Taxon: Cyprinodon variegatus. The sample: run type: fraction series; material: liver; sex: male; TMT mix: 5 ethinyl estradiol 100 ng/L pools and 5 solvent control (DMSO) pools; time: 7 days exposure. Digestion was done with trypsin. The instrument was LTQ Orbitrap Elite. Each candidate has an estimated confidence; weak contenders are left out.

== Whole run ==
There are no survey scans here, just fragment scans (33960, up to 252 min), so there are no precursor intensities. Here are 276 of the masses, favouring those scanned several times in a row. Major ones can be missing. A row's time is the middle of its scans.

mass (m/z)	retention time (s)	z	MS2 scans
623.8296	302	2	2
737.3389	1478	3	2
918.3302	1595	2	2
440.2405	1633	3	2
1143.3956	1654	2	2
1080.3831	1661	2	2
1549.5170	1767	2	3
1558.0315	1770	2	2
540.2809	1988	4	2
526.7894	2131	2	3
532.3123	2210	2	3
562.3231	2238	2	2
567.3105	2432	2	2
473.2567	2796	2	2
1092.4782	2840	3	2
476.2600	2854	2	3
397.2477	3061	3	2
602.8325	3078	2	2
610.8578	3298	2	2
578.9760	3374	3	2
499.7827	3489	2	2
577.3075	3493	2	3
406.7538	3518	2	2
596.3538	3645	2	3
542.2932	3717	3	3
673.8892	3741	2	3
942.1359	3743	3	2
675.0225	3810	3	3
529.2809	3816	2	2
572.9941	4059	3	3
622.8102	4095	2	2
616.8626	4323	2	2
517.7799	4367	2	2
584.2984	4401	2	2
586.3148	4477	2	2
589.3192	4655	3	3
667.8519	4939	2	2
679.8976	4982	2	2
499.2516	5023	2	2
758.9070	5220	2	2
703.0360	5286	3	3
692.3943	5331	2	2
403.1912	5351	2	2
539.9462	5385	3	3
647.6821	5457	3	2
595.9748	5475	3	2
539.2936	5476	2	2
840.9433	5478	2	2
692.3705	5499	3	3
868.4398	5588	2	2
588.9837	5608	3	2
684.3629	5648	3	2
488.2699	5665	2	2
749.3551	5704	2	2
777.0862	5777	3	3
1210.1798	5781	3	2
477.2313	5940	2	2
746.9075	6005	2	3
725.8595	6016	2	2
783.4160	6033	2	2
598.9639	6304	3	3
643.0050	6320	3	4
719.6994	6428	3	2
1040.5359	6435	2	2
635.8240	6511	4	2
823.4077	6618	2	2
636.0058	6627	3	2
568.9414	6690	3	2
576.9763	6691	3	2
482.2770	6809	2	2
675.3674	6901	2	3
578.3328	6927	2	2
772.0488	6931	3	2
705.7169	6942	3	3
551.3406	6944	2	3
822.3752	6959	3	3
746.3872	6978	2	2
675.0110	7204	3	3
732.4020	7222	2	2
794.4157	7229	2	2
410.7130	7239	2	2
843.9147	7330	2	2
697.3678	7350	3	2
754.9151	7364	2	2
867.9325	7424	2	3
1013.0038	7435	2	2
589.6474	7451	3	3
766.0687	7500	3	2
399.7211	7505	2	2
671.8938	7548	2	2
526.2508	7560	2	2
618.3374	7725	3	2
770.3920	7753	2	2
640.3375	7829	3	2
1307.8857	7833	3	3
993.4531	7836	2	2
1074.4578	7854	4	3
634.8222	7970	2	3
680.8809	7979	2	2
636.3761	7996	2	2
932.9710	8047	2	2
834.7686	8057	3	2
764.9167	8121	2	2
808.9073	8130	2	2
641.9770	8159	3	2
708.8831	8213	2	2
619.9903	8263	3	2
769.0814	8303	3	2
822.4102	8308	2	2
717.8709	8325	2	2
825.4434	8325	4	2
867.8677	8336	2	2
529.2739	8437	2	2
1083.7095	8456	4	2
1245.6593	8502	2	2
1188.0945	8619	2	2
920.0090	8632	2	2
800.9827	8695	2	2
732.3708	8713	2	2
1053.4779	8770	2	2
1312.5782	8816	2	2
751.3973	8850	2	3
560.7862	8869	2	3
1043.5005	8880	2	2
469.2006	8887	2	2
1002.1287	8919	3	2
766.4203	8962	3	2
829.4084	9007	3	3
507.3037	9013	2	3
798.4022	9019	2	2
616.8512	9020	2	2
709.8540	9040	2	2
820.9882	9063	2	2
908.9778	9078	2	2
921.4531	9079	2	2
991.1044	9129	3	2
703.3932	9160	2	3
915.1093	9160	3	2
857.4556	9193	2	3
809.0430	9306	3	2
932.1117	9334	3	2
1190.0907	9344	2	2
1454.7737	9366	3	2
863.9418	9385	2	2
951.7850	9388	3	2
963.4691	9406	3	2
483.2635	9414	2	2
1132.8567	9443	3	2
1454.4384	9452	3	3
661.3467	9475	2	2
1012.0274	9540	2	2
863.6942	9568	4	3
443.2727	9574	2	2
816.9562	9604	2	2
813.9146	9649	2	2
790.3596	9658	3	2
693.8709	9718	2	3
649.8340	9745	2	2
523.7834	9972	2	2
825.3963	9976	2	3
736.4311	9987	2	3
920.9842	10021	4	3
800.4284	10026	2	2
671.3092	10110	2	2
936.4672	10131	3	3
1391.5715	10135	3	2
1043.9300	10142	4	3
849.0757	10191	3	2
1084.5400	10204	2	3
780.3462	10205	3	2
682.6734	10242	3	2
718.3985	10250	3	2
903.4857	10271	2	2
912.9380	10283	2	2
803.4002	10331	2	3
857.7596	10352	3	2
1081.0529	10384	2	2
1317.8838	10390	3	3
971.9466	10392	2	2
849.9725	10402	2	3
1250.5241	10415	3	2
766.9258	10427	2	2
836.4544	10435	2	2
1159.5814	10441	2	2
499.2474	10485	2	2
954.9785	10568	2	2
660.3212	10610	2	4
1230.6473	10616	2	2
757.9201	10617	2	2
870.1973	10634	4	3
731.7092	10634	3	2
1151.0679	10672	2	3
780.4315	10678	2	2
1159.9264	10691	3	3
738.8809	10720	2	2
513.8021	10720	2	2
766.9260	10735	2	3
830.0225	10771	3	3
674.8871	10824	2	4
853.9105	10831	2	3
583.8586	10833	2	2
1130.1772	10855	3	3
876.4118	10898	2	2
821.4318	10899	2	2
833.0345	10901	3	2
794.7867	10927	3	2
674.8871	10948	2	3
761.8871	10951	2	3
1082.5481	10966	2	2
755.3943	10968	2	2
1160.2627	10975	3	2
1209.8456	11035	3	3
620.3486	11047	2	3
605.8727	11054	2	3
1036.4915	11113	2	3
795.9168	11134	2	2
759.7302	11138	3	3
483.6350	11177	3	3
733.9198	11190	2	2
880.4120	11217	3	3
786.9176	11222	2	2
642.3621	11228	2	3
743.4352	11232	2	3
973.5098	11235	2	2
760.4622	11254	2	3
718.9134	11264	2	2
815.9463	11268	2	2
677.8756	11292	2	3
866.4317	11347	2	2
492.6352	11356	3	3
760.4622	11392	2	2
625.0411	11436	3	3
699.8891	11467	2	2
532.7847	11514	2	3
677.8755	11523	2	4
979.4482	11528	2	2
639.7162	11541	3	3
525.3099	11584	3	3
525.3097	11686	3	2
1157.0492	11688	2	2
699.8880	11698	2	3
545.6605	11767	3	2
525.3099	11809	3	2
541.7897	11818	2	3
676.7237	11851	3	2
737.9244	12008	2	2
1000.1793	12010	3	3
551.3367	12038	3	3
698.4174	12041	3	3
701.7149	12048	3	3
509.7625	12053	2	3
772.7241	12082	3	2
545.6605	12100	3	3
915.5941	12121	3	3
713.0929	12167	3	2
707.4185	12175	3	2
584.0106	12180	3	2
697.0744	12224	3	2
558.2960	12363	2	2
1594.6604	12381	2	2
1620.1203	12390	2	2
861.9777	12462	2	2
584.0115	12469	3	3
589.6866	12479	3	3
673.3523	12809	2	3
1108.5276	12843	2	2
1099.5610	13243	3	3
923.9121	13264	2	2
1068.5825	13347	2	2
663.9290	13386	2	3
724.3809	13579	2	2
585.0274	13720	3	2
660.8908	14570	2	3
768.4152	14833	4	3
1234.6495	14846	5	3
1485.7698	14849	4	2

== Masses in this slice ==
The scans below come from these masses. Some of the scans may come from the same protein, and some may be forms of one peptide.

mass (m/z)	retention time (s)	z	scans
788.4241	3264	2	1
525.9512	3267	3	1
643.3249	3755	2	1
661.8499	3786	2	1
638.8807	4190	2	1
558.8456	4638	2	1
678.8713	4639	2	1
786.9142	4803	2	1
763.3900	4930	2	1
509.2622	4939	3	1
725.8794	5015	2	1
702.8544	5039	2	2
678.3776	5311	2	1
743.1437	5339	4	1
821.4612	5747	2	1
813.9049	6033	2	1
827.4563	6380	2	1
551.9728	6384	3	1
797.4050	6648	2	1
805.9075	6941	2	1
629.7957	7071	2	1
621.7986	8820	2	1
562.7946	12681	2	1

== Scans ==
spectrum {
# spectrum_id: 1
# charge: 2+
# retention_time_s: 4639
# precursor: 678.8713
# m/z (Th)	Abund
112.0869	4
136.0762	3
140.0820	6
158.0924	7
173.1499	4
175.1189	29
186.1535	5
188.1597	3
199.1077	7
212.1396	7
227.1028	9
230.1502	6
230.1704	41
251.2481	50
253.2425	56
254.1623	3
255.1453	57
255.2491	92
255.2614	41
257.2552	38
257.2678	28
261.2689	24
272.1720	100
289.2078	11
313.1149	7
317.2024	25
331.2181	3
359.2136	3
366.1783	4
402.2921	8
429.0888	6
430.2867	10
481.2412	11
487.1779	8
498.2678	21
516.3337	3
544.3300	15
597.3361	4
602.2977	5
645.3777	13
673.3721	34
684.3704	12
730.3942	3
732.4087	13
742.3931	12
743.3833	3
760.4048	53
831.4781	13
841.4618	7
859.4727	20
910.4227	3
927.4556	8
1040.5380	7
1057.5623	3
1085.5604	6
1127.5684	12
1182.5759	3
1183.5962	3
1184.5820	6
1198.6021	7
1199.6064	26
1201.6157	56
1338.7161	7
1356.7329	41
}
Sequence: [TMT6plex]-SINESVPEPR, probability 0.99
From: mannose-1-phosphate guanylyltransferase (A0A3Q2CCF9)
Peak annotations:
  112.0869 R-NH3 immonium
  158.0924 y1-NH3
  175.1189 y1
  199.1077 int. PE-CO
  227.1028 int. PE
  230.1704 whole tag
  254.1623 y2-H2O
  255.1453 y2-NH3
  272.1720 y2
  289.2078 a1
  317.2024 b1
  402.2921 a2
  430.2867 b2
  481.2412 y4-NH3
  498.2678 y4
  516.3337 a3
  544.3300 b3
  597.3361 y5
  645.3777 a4
  673.3721 b4
  684.3704 y6
  732.4087 a5
  742.3931 b5-H2O
  743.3833 b5-NH3
  760.4048 b5
  831.4781 a6
  841.4618 b6-H2O
  859.4727 b6
  910.4227 y8-NH3
  927.4556 y8
  1040.5380 y9
  1085.5604 b8
  1356.7329 prec

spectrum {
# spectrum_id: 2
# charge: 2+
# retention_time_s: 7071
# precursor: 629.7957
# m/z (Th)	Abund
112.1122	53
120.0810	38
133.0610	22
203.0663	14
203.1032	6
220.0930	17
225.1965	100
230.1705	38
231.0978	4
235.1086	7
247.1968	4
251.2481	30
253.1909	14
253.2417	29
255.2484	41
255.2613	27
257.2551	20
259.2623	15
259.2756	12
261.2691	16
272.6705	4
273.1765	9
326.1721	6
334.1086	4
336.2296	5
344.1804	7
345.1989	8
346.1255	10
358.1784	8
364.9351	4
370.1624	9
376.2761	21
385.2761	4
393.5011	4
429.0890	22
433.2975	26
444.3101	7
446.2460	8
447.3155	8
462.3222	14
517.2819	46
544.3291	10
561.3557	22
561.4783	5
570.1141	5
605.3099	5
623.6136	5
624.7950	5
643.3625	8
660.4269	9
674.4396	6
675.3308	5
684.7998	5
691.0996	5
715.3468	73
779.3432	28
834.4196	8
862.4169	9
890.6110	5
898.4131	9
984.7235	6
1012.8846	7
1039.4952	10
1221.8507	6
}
Sequence: [TMT6plex]-DTAM[Oxidation]DFLSN, probability 0.99
From: Malate dehydrogenase (A0A3Q2D570)
Peak annotations:
  120.0810 F immonium
  133.0610 y1
  203.0663 y2-NH3
  220.0930 y2
  230.1705 whole tag
  345.1989 b1
  446.2460 b2
  517.2819 b3
  715.3468 b5-CH4SO
  779.3432 b5
  862.4169 b6-CH4SO
  1039.4952 b7

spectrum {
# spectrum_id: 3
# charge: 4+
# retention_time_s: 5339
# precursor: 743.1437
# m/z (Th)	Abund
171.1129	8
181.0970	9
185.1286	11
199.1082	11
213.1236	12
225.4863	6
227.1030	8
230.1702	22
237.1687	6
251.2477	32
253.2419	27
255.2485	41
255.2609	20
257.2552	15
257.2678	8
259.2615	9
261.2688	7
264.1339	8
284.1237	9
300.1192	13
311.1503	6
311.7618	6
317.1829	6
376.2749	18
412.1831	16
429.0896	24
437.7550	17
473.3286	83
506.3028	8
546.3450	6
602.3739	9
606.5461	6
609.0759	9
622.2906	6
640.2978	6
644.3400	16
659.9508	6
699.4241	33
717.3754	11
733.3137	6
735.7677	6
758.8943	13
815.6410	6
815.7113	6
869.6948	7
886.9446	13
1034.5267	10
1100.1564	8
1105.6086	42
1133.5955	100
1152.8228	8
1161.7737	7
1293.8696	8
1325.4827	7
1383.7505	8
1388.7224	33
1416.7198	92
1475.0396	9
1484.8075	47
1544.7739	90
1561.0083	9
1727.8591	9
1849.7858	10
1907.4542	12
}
Sequence: [TMT6plex]-DK[TMT6plex]GDC[Carbamidomethyl]VPGEQVEAPTTQPEPK[TMT6plex], probability 0.99
From: Protein AMBP (A0A3Q2E1V6)
Peak annotations:
  171.1129 int. PT-CO
  181.0970 int. PT-H2O
  199.1082 int. PT
  227.1030 int. PE
  230.1702 whole tag
  237.1687 y2++
  284.1237 int. PGE
  376.2749 y1
  412.1831 int. PGEQ
  437.7550 b4++
  473.3286 y2
  602.3739 y3
  644.3400 b8++
  699.4241 y4
  886.9446 b12++
  1034.5267 b5
  1105.6086 a6
  1133.5955 b6
  1388.7224 a9
  1416.7198 b9
  1544.7739 b10

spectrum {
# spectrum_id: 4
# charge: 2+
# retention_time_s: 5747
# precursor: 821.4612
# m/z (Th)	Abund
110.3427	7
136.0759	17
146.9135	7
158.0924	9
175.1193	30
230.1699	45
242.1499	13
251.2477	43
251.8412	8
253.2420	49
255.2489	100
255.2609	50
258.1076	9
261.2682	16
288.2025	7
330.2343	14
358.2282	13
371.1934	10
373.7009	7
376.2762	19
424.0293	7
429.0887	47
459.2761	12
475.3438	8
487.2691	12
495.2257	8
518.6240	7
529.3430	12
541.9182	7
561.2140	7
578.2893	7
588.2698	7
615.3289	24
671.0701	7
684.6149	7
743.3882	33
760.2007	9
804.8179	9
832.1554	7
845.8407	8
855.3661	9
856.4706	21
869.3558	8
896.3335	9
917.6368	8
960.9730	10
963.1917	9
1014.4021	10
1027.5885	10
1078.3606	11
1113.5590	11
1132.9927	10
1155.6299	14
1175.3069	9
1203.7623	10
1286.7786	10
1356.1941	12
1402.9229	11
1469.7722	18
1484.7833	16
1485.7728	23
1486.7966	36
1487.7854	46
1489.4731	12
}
Sequence: [TMT6plex]-QEQQLQEIQLR, probability 0.99
From: Nodal modulator (A0A3Q2EG50)
Peak annotations:
  158.0924 y1-NH3
  175.1193 y1
  230.1699 whole tag
  288.2025 y2
  330.2343 a1
  358.2282 b1
  371.1934 int. LQE
  459.2761 a2
  487.2691 b2
  529.3430 y4
  615.3289 b3
  743.3882 b4
  856.4706 b5
  1027.5885 y8

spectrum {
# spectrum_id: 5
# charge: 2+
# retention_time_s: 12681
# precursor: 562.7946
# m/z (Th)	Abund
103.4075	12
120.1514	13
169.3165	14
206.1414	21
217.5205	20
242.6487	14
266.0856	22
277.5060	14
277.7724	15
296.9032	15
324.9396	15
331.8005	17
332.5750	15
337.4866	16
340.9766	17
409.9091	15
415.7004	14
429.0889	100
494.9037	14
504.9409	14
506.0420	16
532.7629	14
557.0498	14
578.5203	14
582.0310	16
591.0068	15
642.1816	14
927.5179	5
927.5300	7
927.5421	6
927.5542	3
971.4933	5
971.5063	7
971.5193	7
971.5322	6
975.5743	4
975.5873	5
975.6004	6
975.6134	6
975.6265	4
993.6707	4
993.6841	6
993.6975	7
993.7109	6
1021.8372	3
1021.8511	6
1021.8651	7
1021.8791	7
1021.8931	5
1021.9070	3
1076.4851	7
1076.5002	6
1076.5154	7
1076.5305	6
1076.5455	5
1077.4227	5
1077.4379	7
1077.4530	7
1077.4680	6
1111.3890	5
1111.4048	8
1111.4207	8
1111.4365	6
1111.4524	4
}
Sequence: no peptide assigned

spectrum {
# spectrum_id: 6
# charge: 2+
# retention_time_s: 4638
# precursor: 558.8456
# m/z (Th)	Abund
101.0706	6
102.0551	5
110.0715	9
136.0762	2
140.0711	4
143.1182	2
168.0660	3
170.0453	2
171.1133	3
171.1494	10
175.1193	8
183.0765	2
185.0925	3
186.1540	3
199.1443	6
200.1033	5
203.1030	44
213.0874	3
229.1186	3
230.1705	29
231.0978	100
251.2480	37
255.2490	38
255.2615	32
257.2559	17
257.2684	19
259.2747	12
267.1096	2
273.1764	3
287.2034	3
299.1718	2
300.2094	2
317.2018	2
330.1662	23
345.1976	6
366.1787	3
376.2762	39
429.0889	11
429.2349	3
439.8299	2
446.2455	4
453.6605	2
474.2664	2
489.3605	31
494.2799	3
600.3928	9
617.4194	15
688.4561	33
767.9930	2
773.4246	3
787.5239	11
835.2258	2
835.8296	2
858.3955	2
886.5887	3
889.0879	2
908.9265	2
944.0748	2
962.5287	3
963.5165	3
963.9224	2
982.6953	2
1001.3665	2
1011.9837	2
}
Sequence: TEVVAQLK[TMT6plex], probability 0.99
From: Eukaryotic translation initiation factor 3 subunit E (EIF3E, A0A3Q2E2Y7)
Peak annotations:
  101.0706 Q immonium
  102.0551 E immonium
  143.1182 int. VA-CO
  171.1133 int. VA
  171.1494 int. VV-CO
  199.1443 int. VV
  200.1033 int. AQ
  203.1030 a2
  213.0874 b2-H2O
  229.1186 int. EV
  230.1705 whole tag
  231.0978 b2
  299.1718 int. VAQ
  330.1662 b3
  376.2762 y1
  429.2349 b4
  489.3605 y2
  600.3928 y3-NH3
  617.4194 y3
  688.4561 y4
  787.5239 y5
  886.5887 y6

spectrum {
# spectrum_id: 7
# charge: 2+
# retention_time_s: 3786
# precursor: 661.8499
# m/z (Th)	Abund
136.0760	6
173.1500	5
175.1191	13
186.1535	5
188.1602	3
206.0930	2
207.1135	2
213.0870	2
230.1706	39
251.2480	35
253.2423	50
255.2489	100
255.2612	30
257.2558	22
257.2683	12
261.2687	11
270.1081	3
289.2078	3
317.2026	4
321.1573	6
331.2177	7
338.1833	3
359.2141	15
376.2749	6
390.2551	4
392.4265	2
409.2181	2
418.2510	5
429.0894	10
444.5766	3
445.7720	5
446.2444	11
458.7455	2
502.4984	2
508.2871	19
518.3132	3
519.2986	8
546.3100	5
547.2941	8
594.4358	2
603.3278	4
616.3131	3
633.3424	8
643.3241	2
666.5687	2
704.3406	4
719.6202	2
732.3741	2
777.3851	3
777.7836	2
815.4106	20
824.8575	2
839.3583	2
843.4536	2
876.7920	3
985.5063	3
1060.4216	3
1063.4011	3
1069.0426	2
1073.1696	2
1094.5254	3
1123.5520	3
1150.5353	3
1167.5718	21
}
Sequence: [TMT6plex]-STQGPDVAYR, probability 0.99
From: Laminin G domain-containing protein (A0A3Q2GJR5)
Peak annotations:
  136.0760 Y immonium
  175.1191 y1
  230.1706 whole tag
  289.2078 a1
  317.2026 b1
  321.1573 y2-NH3
  338.1833 y2
  390.2551 a2
  409.2181 y3
  418.2510 b2
  508.2871 y4
  518.3132 a3
  546.3100 b3
  603.3278 b4
  777.3851 y7
  815.4106 b6
  985.5063 b8

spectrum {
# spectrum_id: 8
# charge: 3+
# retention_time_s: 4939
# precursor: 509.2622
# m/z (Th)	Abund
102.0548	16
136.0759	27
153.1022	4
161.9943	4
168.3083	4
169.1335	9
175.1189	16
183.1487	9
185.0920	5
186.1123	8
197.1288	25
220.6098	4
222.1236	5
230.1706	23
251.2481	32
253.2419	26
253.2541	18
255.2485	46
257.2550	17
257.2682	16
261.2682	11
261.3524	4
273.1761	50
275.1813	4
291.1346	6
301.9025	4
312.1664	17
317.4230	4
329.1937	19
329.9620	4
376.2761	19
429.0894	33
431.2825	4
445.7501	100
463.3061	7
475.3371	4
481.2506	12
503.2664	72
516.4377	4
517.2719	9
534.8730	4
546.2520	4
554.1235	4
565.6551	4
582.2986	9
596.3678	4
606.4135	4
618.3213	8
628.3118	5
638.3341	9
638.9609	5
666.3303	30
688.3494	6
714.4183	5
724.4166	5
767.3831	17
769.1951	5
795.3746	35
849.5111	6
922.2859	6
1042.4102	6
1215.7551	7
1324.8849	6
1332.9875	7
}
Sequence: [TMT6plex]-TGDYELTSTPGR, probability 0.99
From: Protein AMBP (A0A3Q2E1V6)
Peak annotations:
  102.0548 E immonium
  136.0759 Y immonium
  175.1189 y1
  230.1706 whole tag
  312.1664 y3-NH3
  329.1937 y3
  503.2664 b3
  517.2719 y5
  618.3213 y6
  638.3341 a4
  666.3303 b4
  767.3831 a5
  795.3746 b5

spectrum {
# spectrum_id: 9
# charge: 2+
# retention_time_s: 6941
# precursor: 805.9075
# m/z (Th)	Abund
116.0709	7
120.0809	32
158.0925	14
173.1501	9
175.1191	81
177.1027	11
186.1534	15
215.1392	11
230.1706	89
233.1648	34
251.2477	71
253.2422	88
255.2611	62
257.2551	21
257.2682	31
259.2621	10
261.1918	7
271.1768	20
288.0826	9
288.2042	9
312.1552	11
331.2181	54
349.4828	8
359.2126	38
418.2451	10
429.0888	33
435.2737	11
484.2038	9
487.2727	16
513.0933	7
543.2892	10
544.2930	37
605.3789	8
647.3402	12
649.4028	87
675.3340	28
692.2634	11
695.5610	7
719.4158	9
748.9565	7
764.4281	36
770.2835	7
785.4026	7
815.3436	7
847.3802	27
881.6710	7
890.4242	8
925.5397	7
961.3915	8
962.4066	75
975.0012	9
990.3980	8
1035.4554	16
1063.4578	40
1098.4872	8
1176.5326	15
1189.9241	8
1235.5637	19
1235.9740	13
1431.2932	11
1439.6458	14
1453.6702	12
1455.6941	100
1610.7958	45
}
Sequence: [TMT6plex]-EQGMGDDTIFIR, probability 0.99
From: Protein AMBP (A0A3Q2E1V6)
Peak annotations:
  120.0809 F immonium
  158.0925 y1-NH3
  175.1191 y1
  215.1392 int. TI
  230.1706 whole tag
  271.1768 y2-NH3
  288.0826 int. GDD
  288.2042 y2
  331.2181 a1
  359.2126 b1
  418.2451 y3-NH3
  435.2737 y3
  487.2727 b2
  544.2930 b3
  647.3402 a4
  649.4028 y5
  675.3340 b4
  764.4281 y6
  847.3802 b6
  962.4066 b7
  1035.4554 a8
  1063.4578 b8
  1176.5326 b9
  1235.5637 y11-NH3
  1610.7958 prec

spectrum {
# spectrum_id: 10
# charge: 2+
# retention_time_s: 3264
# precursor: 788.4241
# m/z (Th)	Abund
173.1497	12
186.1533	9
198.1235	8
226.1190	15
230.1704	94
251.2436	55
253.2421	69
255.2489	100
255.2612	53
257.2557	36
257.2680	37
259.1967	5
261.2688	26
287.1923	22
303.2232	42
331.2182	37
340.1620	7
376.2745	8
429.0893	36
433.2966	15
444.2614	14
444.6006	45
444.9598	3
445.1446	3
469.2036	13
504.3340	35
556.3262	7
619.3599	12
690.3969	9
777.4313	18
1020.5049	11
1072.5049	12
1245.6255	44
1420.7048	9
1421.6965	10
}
Sequence: [TMT6plex]-TPQNESADAGK[TMT6plex], probability 0.99
From: Protein odr-4 homolog (A0A3Q2EBJ9)
Peak annotations:
  230.1704 whole tag
  303.2232 a1
  331.2182 b1
  340.1620 int. PQN
  376.2745 y1
  433.2966 y2
  469.2036 int. PQNE
  504.3340 y3
  556.3262 b3
  619.3599 y4
  690.3969 y5
  777.4313 y6
  1020.5049 y8
  1072.5049 b8
  1245.6255 y10

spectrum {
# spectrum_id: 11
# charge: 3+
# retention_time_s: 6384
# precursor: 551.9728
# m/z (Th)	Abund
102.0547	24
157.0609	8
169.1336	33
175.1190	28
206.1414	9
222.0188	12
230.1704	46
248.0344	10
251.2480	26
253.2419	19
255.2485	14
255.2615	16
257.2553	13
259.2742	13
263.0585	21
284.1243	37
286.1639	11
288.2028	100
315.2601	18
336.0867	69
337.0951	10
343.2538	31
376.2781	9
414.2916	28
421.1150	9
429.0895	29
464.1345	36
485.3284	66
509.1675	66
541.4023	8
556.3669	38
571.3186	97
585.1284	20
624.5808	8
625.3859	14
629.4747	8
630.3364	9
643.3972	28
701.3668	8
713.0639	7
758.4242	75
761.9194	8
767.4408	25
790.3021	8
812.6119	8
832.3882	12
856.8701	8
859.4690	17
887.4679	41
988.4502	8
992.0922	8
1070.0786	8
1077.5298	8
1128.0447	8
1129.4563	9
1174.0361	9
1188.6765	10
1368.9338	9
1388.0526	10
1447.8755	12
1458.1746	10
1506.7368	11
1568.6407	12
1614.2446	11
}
Sequence: [TMT6plex]-IAAASDEPVPADLR, probability 0.99
From: long-chain-fatty-acid--CoA ligase (A0A3Q2E6S1)
Peak annotations:
  102.0547 E immonium
  175.1190 y1
  230.1704 whole tag
  284.1243 int. PAD
  286.1639 y5++
  288.2028 y2
  315.2601 a1
  343.2538 b1
  414.2916 b2
  485.3284 b3
  556.3669 b4
  571.3186 y5
  625.3859 b5-H2O
  643.3972 b5
  758.4242 b6
  767.4408 y7
  859.4690 a7
  887.4679 b7

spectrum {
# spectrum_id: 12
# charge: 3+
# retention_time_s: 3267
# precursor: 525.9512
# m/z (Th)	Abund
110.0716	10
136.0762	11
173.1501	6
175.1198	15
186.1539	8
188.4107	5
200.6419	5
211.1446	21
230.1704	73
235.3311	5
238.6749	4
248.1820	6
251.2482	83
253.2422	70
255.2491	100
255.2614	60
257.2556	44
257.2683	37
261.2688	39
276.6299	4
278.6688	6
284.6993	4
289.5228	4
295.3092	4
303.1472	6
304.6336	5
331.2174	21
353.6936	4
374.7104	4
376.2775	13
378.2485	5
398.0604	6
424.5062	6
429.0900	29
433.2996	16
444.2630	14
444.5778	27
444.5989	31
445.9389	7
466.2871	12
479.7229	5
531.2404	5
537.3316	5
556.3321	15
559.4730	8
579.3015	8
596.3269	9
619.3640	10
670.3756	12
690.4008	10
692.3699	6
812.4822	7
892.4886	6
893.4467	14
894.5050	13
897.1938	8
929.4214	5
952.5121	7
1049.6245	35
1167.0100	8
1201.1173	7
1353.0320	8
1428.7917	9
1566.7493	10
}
The same neutral mass as scan 10, at another charge and at about the same time. Recurring here: scan 10's b1, b3, y1, y2, y4 and y5.
Sequence: [TMT6plex]-TPQNESADAGK[TMT6plex], probability 0.90
From: Protein odr-4 homolog (A0A3Q2EBJ9)
Peak annotations:
  230.1704 whole tag
  331.2174 b1
  376.2775 y1
  433.2996 y2
  556.3321 b3
  619.3640 y4
  670.3756 b4
  690.4008 y5

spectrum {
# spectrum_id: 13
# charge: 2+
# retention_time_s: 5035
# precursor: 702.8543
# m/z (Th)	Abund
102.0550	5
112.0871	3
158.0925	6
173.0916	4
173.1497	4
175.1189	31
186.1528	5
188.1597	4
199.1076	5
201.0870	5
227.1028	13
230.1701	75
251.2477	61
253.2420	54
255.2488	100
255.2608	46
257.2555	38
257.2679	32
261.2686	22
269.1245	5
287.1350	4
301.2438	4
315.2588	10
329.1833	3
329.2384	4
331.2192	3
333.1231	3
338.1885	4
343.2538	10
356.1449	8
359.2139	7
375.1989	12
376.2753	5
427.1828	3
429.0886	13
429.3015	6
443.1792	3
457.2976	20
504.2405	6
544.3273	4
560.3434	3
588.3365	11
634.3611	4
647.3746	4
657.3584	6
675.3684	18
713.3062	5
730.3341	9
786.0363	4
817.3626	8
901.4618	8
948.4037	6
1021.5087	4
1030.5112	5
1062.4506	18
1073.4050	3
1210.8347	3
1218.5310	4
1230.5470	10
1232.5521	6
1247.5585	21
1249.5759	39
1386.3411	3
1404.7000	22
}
Sequence: [TMT6plex]-LNMSPEEAER, probability 0.99
From: Eukaryotic translation initiation factor 3 subunit E (EIF3E, A0A3Q2E2Y7)
Peak annotations:
  102.0550 E immonium
  112.0871 R-NH3 immonium
  158.0925 y1-NH3
  175.1189 y1
  230.1701 whole tag
  287.1350 y2-NH3
  315.2588 a1
  333.1231 int. NMS
  343.2538 b1
  356.1449 int. PEE
  375.1989 y3
  427.1828 int. PEEA
  429.3015 a2
  443.1792 int. SPEE
  457.2976 b2
  504.2405 y4
  560.3434 a3
  588.3365 b3
  647.3746 a4
  657.3584 b4-H2O
  675.3684 b4
  713.3062 y6-NH3
  730.3341 y6
  817.3626 y7
  901.4618 b6
  948.4037 y8
  1030.5112 b7
  1062.4506 y9
  1404.7000 prec

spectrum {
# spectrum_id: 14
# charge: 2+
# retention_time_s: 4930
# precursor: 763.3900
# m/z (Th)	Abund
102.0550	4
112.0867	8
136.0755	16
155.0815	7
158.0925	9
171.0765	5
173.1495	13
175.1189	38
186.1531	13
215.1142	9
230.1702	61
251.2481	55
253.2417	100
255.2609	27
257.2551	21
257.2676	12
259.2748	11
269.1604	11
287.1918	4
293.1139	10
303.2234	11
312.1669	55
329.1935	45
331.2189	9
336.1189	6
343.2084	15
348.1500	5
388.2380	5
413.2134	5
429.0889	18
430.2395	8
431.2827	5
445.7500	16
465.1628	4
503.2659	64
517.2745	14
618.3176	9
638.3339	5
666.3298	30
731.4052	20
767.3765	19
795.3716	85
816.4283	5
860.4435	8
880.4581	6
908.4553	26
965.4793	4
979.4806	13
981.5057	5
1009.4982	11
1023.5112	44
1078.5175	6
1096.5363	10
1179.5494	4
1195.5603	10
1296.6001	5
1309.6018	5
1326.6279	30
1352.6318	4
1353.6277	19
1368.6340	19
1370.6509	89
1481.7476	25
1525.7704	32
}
Same neutral mass as scan 8, at another charge and at about the same time. The peaks in common include that scan's b3, b4, b5, y1, y3, y5 and y6.
Sequence: [TMT6plex]-TGDYELTSTPGR, probability 0.99
From: Protein AMBP (A0A3Q2E1V6)
Peak annotations:
  102.0550 E immonium
  112.0867 R-NH3 immonium
  136.0755 Y immonium
  155.0815 int. PG
  158.0925 y1-NH3
  175.1189 y1
  215.1142 y2-NH3
  230.1702 whole tag
  293.1139 int. YE
  303.2234 a1
  312.1669 y3-NH3
  329.1935 y3
  331.2189 b1
  336.1189 int. GDY
  388.2380 b2
  413.2134 y4-NH3
  430.2395 y4
  465.1628 int. GDYE
  503.2659 b3
  517.2745 y5
  618.3176 y6
  638.3339 a4
  666.3298 b4
  731.4052 y7
  767.3765 a5
  795.3716 b5
  860.4435 y8
  880.4581 a6
  908.4553 b6
  981.5057 a7
  1009.4982 b7
  1023.5112 y9
  1078.5175 b8-H2O
  1096.5363 b8
  1195.5603 y11
  1525.7704 prec

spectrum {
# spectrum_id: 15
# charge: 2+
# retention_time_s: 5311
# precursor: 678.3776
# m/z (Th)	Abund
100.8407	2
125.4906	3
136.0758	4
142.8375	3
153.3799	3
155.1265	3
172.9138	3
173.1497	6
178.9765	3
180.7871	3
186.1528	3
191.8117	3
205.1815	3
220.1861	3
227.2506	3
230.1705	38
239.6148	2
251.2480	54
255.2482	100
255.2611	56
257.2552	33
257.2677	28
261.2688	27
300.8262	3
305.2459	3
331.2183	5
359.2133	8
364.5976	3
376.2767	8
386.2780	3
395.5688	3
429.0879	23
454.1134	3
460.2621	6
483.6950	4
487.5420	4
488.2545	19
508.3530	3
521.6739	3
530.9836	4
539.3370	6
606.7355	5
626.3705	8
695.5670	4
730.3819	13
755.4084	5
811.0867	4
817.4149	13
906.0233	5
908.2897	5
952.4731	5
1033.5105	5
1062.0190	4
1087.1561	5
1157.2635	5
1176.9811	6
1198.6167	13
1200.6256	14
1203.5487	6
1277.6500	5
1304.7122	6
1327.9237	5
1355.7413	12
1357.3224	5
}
Sequence: [TMT6plex]-EELESYK[TMT6plex], probability 0.90
From: Serine-threonine kinase receptor-associated protein (A0A3Q2DG31)
Peak annotations:
  136.0758 Y immonium
  230.1705 whole tag
  331.2183 a1
  359.2133 b1
  376.2767 y1
  460.2621 a2
  488.2545 b2
  539.3370 y2
  626.3705 y3
  730.3819 b4
  755.4084 y4
  817.4149 b5
  1355.7413 prec

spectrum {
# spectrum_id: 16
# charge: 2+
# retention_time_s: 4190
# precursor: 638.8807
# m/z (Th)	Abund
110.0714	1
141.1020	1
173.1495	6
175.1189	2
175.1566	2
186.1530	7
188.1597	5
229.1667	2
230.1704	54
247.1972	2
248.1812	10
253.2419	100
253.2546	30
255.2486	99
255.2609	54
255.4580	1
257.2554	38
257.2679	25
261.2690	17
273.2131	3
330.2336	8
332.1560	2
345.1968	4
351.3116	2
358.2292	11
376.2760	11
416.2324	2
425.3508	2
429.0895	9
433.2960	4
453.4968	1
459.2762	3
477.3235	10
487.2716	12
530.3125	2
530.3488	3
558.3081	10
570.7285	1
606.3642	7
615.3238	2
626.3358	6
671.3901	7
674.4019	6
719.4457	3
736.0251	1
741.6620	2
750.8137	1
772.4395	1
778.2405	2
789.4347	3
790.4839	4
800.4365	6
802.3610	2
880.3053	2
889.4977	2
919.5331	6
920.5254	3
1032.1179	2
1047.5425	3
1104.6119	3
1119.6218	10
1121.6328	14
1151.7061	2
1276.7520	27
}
Sequence: [TMT6plex]-QEALETK[TMT6plex], probability 0.80 or something unlisted, probability 0.20
From: Complement C1q tumor necrosis factor-related protein 3-like (A0A3Q2D0V9), if the peptide is right
Peak annotations:
  230.1704 whole tag
  330.2336 a1
  358.2292 b1
  376.2760 y1
  459.2762 a2
  477.3235 y2
  487.2716 b2
  530.3125 a3
  558.3081 b3
  606.3642 y3
  671.3901 b4
  719.4457 y4
  772.4395 a5
  790.4839 y5
  800.4365 b5
  919.5331 y6
  1276.7520 prec

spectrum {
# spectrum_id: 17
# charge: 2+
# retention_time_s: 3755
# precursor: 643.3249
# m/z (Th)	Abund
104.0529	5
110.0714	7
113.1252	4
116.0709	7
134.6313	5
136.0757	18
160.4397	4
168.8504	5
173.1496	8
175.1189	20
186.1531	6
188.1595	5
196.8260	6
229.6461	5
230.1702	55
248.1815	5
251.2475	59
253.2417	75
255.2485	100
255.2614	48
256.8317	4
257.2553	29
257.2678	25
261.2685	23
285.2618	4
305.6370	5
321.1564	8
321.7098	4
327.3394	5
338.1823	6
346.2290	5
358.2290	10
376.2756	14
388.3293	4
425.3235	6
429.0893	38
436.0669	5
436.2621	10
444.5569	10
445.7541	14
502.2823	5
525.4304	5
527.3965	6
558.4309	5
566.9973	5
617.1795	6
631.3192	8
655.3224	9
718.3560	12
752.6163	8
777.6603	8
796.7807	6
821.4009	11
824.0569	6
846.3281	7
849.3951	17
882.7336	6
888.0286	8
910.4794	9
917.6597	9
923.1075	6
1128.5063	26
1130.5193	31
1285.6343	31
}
Sequence: [TMT6plex]-SGQESMVYR, probability 0.85 or something unlisted, probability 0.15
From: Unconventional myosin-Ih-like (A0A3Q2GQN8)
Peak annotations:
  104.0529 M immonium
  136.0757 Y immonium
  175.1189 y1
  230.1702 whole tag
  321.1564 y2-NH3
  338.1823 y2
  346.2290 a2
  502.2823 b3
  631.3192 b4
  655.3224 y5
  718.3560 b5
  821.4009 a6
  849.3951 b6
  1285.6343 prec

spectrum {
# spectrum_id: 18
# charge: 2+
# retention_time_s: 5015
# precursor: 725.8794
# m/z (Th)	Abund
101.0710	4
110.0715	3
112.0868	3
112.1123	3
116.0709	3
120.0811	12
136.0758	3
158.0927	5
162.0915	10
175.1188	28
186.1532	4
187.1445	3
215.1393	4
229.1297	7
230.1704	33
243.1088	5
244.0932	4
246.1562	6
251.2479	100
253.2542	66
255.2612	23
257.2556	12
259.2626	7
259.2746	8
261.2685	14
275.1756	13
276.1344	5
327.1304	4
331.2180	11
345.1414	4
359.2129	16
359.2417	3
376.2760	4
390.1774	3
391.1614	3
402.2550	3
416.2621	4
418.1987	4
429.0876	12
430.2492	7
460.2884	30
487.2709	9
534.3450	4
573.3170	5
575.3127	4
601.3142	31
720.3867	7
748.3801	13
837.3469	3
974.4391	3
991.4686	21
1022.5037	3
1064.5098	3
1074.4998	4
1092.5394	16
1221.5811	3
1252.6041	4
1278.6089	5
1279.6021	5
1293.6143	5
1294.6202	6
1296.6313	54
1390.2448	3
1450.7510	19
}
Sequence: [TMT6plex]-EAGNFQDTIAR, probability 0.99
From: Desmin b (A0A3Q2CGB4)
Peak annotations:
  101.0710 Q immonium
  112.0868 R-NH3 immonium
  120.0811 F immonium
  158.0927 y1-NH3
  175.1188 y1
  229.1297 y2-NH3
  230.1704 whole tag
  243.1088 int. AGN
  246.1562 y2
  327.1304 int. QDT-H2O
  331.2180 a1
  345.1414 int. QDT
  359.2129 b1
  359.2417 y3
  390.1774 int. NFQ
  391.1614 int. FQD
  402.2550 a2
  430.2492 b2
  460.2884 y4
  487.2709 b3
  573.3170 a4
  575.3127 y5
  601.3142 b4
  720.3867 a5
  748.3801 b5
  974.4391 b7-NH3
  991.4686 b7
  1074.4998 b8-H2O
  1092.5394 y10
  1450.7510 prec

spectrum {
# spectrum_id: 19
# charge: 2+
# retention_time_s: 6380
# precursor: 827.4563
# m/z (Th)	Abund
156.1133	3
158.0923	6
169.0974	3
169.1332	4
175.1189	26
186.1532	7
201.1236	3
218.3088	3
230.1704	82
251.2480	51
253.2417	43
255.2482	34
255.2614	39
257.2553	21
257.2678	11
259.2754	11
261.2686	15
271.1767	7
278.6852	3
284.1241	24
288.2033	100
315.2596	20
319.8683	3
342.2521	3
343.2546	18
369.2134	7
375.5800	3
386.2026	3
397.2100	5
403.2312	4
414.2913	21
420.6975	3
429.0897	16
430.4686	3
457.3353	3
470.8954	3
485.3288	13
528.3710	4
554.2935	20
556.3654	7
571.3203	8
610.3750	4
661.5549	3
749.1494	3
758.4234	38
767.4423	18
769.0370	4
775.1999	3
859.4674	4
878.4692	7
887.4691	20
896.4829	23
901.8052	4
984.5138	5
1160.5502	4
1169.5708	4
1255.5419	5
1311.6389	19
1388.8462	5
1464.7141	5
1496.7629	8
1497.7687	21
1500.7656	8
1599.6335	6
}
The same neutral mass as scan 11, in a different charge state and at about the same time. The peaks in common include scan 11's b3, b4, b6, b7, y1, y2, y5 and y7.
Sequence: [TMT6plex]-IAAASDEPVPADLR, probability 0.99
From: long-chain-fatty-acid--CoA ligase (A0A3Q2E6S1)
Peak annotations:
  158.0923 y1-NH3
  169.0974 int. PA
  175.1189 y1
  230.1704 whole tag
  271.1767 y2-NH3
  284.1241 int. PAD
  288.2033 y2
  315.2596 a1
  343.2546 b1
  386.2026 y3-NH3
  397.2100 int. PADL
  403.2312 y3
  414.2913 b2
  457.3353 a3
  485.3288 b3
  528.3710 a4
  554.2935 y5-NH3
  556.3654 b4
  571.3203 y5
  758.4234 b6
  767.4423 y7
  859.4674 a7
  878.4692 y8-H2O
  887.4691 b7
  896.4829 y8
  984.5138 b8
  1169.5708 y11

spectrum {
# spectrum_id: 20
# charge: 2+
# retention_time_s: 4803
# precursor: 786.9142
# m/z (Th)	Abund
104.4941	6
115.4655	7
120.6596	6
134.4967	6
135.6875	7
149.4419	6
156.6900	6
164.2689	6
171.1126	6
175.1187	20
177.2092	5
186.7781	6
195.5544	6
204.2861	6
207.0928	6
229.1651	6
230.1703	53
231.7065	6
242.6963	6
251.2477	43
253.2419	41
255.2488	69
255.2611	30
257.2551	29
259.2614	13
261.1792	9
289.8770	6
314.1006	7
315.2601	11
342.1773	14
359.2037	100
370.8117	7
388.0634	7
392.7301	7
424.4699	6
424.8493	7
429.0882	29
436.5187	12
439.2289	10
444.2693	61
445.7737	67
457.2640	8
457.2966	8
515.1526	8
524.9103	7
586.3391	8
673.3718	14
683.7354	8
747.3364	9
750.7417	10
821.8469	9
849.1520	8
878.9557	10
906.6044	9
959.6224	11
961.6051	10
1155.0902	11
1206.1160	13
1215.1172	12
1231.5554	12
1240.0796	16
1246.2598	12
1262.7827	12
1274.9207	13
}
Sequence: [TMT6plex]-INESLANQDPSR, probability 0.55 or something unlisted, probability 0.45
From: Unconventional myosin-Ih-like (A0A3Q2GQN8), if the peptide is right
Peak annotations:
  175.1187 y1
  230.1703 whole tag
  315.2601 a1
  342.1773 y3-NH3
  359.2037 y3
  457.2966 b2
  586.3391 b3
  673.3718 b4

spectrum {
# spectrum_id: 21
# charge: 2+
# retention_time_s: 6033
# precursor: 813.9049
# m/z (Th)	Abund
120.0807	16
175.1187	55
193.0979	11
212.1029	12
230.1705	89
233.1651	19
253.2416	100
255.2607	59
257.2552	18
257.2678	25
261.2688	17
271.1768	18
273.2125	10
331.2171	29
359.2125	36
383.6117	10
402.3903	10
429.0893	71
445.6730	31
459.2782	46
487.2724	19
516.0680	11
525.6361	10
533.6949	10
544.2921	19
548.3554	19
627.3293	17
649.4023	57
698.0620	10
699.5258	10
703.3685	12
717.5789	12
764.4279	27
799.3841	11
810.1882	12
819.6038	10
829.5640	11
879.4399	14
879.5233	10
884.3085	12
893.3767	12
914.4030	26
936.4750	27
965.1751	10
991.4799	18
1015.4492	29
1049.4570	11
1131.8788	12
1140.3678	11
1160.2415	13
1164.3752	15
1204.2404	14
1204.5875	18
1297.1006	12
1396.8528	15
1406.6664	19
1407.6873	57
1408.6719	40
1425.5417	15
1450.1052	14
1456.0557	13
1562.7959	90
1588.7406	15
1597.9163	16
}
Against scan 9, this peptide measures about 15.99 Da heavier. Recurring here: that scan's b1, b2, b3, y1, y5 and y6.
Sequence: [TMT6plex]-EQGM[Oxidation]GDDTIFIR, probability 0.99
From: Protein AMBP (A0A3Q2E1V6)
Peak annotations:
  120.0807 F immonium
  175.1187 y1
  230.1705 whole tag
  271.1768 y2-NH3
  331.2171 a1
  359.2125 b1
  459.2782 a2
  487.2724 b2
  544.2921 b3
  548.3554 y4
  627.3293 b4-CH4SO
  649.4023 y5
  764.4279 y6
  914.4030 b7-CH4SO
  936.4750 y8
  1015.4492 b8-CH4SO
  1204.5875 y11-CH4SO

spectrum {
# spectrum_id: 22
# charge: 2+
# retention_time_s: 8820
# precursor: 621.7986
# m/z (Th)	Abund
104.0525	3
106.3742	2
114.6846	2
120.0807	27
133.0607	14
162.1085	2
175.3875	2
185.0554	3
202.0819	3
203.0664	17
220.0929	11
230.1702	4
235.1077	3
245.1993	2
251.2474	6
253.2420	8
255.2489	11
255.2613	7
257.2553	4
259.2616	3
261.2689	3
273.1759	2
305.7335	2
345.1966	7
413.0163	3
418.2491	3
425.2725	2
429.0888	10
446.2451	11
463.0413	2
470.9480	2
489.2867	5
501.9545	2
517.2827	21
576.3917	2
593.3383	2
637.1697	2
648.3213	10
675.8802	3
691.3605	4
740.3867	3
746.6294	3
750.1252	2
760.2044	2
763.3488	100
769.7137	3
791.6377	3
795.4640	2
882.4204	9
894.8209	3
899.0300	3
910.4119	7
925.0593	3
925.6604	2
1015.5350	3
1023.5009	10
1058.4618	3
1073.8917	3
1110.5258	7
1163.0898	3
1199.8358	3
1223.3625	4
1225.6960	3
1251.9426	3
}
Against scan 2, this peptide measures about 15.99 Da lighter. Shared peaks include scan 2's b1, b2, b3, y1 and y2. Moved by the same mass: that scan's b5 to 763.3488, b7 to 1023.5009.
Sequence: [TMT6plex]-DTAMDFLSN, probability 0.99
From: Malate dehydrogenase (A0A3Q2D570)
Peak annotations:
  104.0525 M immonium
  120.0807 F immonium
  133.0607 y1
  202.0819 y2-H2O
  203.0664 y2-NH3
  220.0929 y2
  230.1702 whole tag
  345.1966 b1
  418.2491 a2
  446.2451 b2
  489.2867 a3
  517.2827 b3
  648.3213 b4
  763.3488 b5
  882.4204 a6
  910.4119 b6
  1023.5009 b7
  1110.5258 b8

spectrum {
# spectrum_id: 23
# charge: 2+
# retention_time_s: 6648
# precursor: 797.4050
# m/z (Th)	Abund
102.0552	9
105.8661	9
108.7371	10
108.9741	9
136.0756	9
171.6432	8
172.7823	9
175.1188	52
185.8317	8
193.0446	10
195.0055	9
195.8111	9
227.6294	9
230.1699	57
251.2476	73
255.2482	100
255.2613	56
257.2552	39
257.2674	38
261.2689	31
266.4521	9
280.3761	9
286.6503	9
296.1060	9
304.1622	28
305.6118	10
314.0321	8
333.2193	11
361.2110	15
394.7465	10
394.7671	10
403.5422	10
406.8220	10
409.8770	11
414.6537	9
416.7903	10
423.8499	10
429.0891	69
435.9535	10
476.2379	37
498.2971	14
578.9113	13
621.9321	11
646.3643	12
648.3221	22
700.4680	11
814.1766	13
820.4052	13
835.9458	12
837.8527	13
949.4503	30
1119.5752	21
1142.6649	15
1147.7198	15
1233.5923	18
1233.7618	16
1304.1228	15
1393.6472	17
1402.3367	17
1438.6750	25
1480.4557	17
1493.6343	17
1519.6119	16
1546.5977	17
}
Sequence: [TMT6plex]-MDATATELVEER, probability 0.99
From: Malate dehydrogenase (A0A3Q2D570)
Peak annotations:
  102.0552 E immonium
  175.1188 y1
  230.1699 whole tag
  304.1622 y2
  333.2193 a1
  361.2110 b1
  476.2379 b2
  648.3221 b4
  820.4052 b6
  949.4503 b7
  1233.5923 y11

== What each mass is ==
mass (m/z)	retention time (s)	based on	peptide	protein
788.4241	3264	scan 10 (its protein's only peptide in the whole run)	[TMT6plex]-TPQNESADAGK[TMT6plex]	Protein odr-4 homolog (A0A3Q2EBJ9) (rests on one peptide)
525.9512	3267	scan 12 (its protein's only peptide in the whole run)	[TMT6plex]-TPQNESADAGK[TMT6plex]	Protein odr-4 homolog (A0A3Q2EBJ9) (rests on one peptide)
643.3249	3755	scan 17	[TMT6plex]-SGQESMVYR	Unconventional myosin-Ih-like (A0A3Q2GQN8)
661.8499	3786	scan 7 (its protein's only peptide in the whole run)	[TMT6plex]-STQGPDVAYR	Laminin G domain-containing protein (A0A3Q2GJR5) (rests on one peptide)
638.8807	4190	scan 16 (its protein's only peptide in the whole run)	[TMT6plex]-QEALETK[TMT6plex] (uncertain)	Complement C1q tumor necrosis factor-related protein 3-like (A0A3Q2D0V9), if the peptide is right (rests on one peptide)
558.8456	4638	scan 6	TEVVAQLK[TMT6plex]	EIF3E
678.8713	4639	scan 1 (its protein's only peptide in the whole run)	[TMT6plex]-SINESVPEPR	mannose-1-phosphate guanylyltransferase (A0A3Q2CCF9) (rests on one peptide)
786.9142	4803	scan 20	[TMT6plex]-INESLANQDPSR (uncertain)	Unconventional myosin-Ih-like (A0A3Q2GQN8), if the peptide is right
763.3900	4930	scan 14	[TMT6plex]-TGDYELTSTPGR	Protein AMBP (A0A3Q2E1V6)
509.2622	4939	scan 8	[TMT6plex]-TGDYELTSTPGR	Protein AMBP (A0A3Q2E1V6)
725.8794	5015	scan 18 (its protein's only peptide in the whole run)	[TMT6plex]-EAGNFQDTIAR	Desmin b (A0A3Q2CGB4) (rests on one peptide)
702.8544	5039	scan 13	[TMT6plex]-LNMSPEEAER	EIF3E
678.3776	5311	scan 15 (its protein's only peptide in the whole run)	[TMT6plex]-EELESYK[TMT6plex]	Serine-threonine kinase receptor-associated protein (A0A3Q2DG31) (rests on one peptide)
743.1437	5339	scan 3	[TMT6plex]-DK[TMT6plex]GDC[Carbamidomethyl]VPGEQVEAPTTQPEPK[TMT6plex]	Protein AMBP (A0A3Q2E1V6)
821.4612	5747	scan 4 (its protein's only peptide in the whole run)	[TMT6plex]-QEQQLQEIQLR	Nodal modulator (A0A3Q2EG50) (rests on one peptide)
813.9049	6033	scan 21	[TMT6plex]-EQGM[Oxidation]GDDTIFIR	Protein AMBP (A0A3Q2E1V6)
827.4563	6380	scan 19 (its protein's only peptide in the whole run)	[TMT6plex]-IAAASDEPVPADLR	long-chain-fatty-acid--CoA ligase (A0A3Q2E6S1) (rests on one peptide)
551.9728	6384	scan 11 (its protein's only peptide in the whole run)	[TMT6plex]-IAAASDEPVPADLR	long-chain-fatty-acid--CoA ligase (A0A3Q2E6S1) (rests on one peptide)
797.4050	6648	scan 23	[TMT6plex]-MDATATELVEER	Malate dehydrogenase (A0A3Q2D570)
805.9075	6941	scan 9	[TMT6plex]-EQGMGDDTIFIR	Protein AMBP (A0A3Q2E1V6)
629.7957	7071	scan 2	[TMT6plex]-DTAM[Oxidation]DFLSN	Malate dehydrogenase (A0A3Q2D570)
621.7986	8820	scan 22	[TMT6plex]-DTAMDFLSN	Malate dehydrogenase (A0A3Q2D570)
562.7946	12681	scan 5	unassigned	-

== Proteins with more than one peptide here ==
- Scans 2, 22 and 23: 2 peptides of Malate dehydrogenase (A0A3Q2D570). These scans cover residues 330-350 of its 350 residues.
- Scans 3, 8, 9, 14 and 21: 3 peptides of Protein AMBP (A0A3Q2E1V6). These scans cover residues 96-107, 172-183 and 185-205 of its 354 residues.
- Scans 6 and 13: 2 peptides of Eukaryotic translation initiation factor 3 subunit E (EIF3E, A0A3Q2E2Y7). These scans cover residues 76-83 and 361-370 of its 442 residues.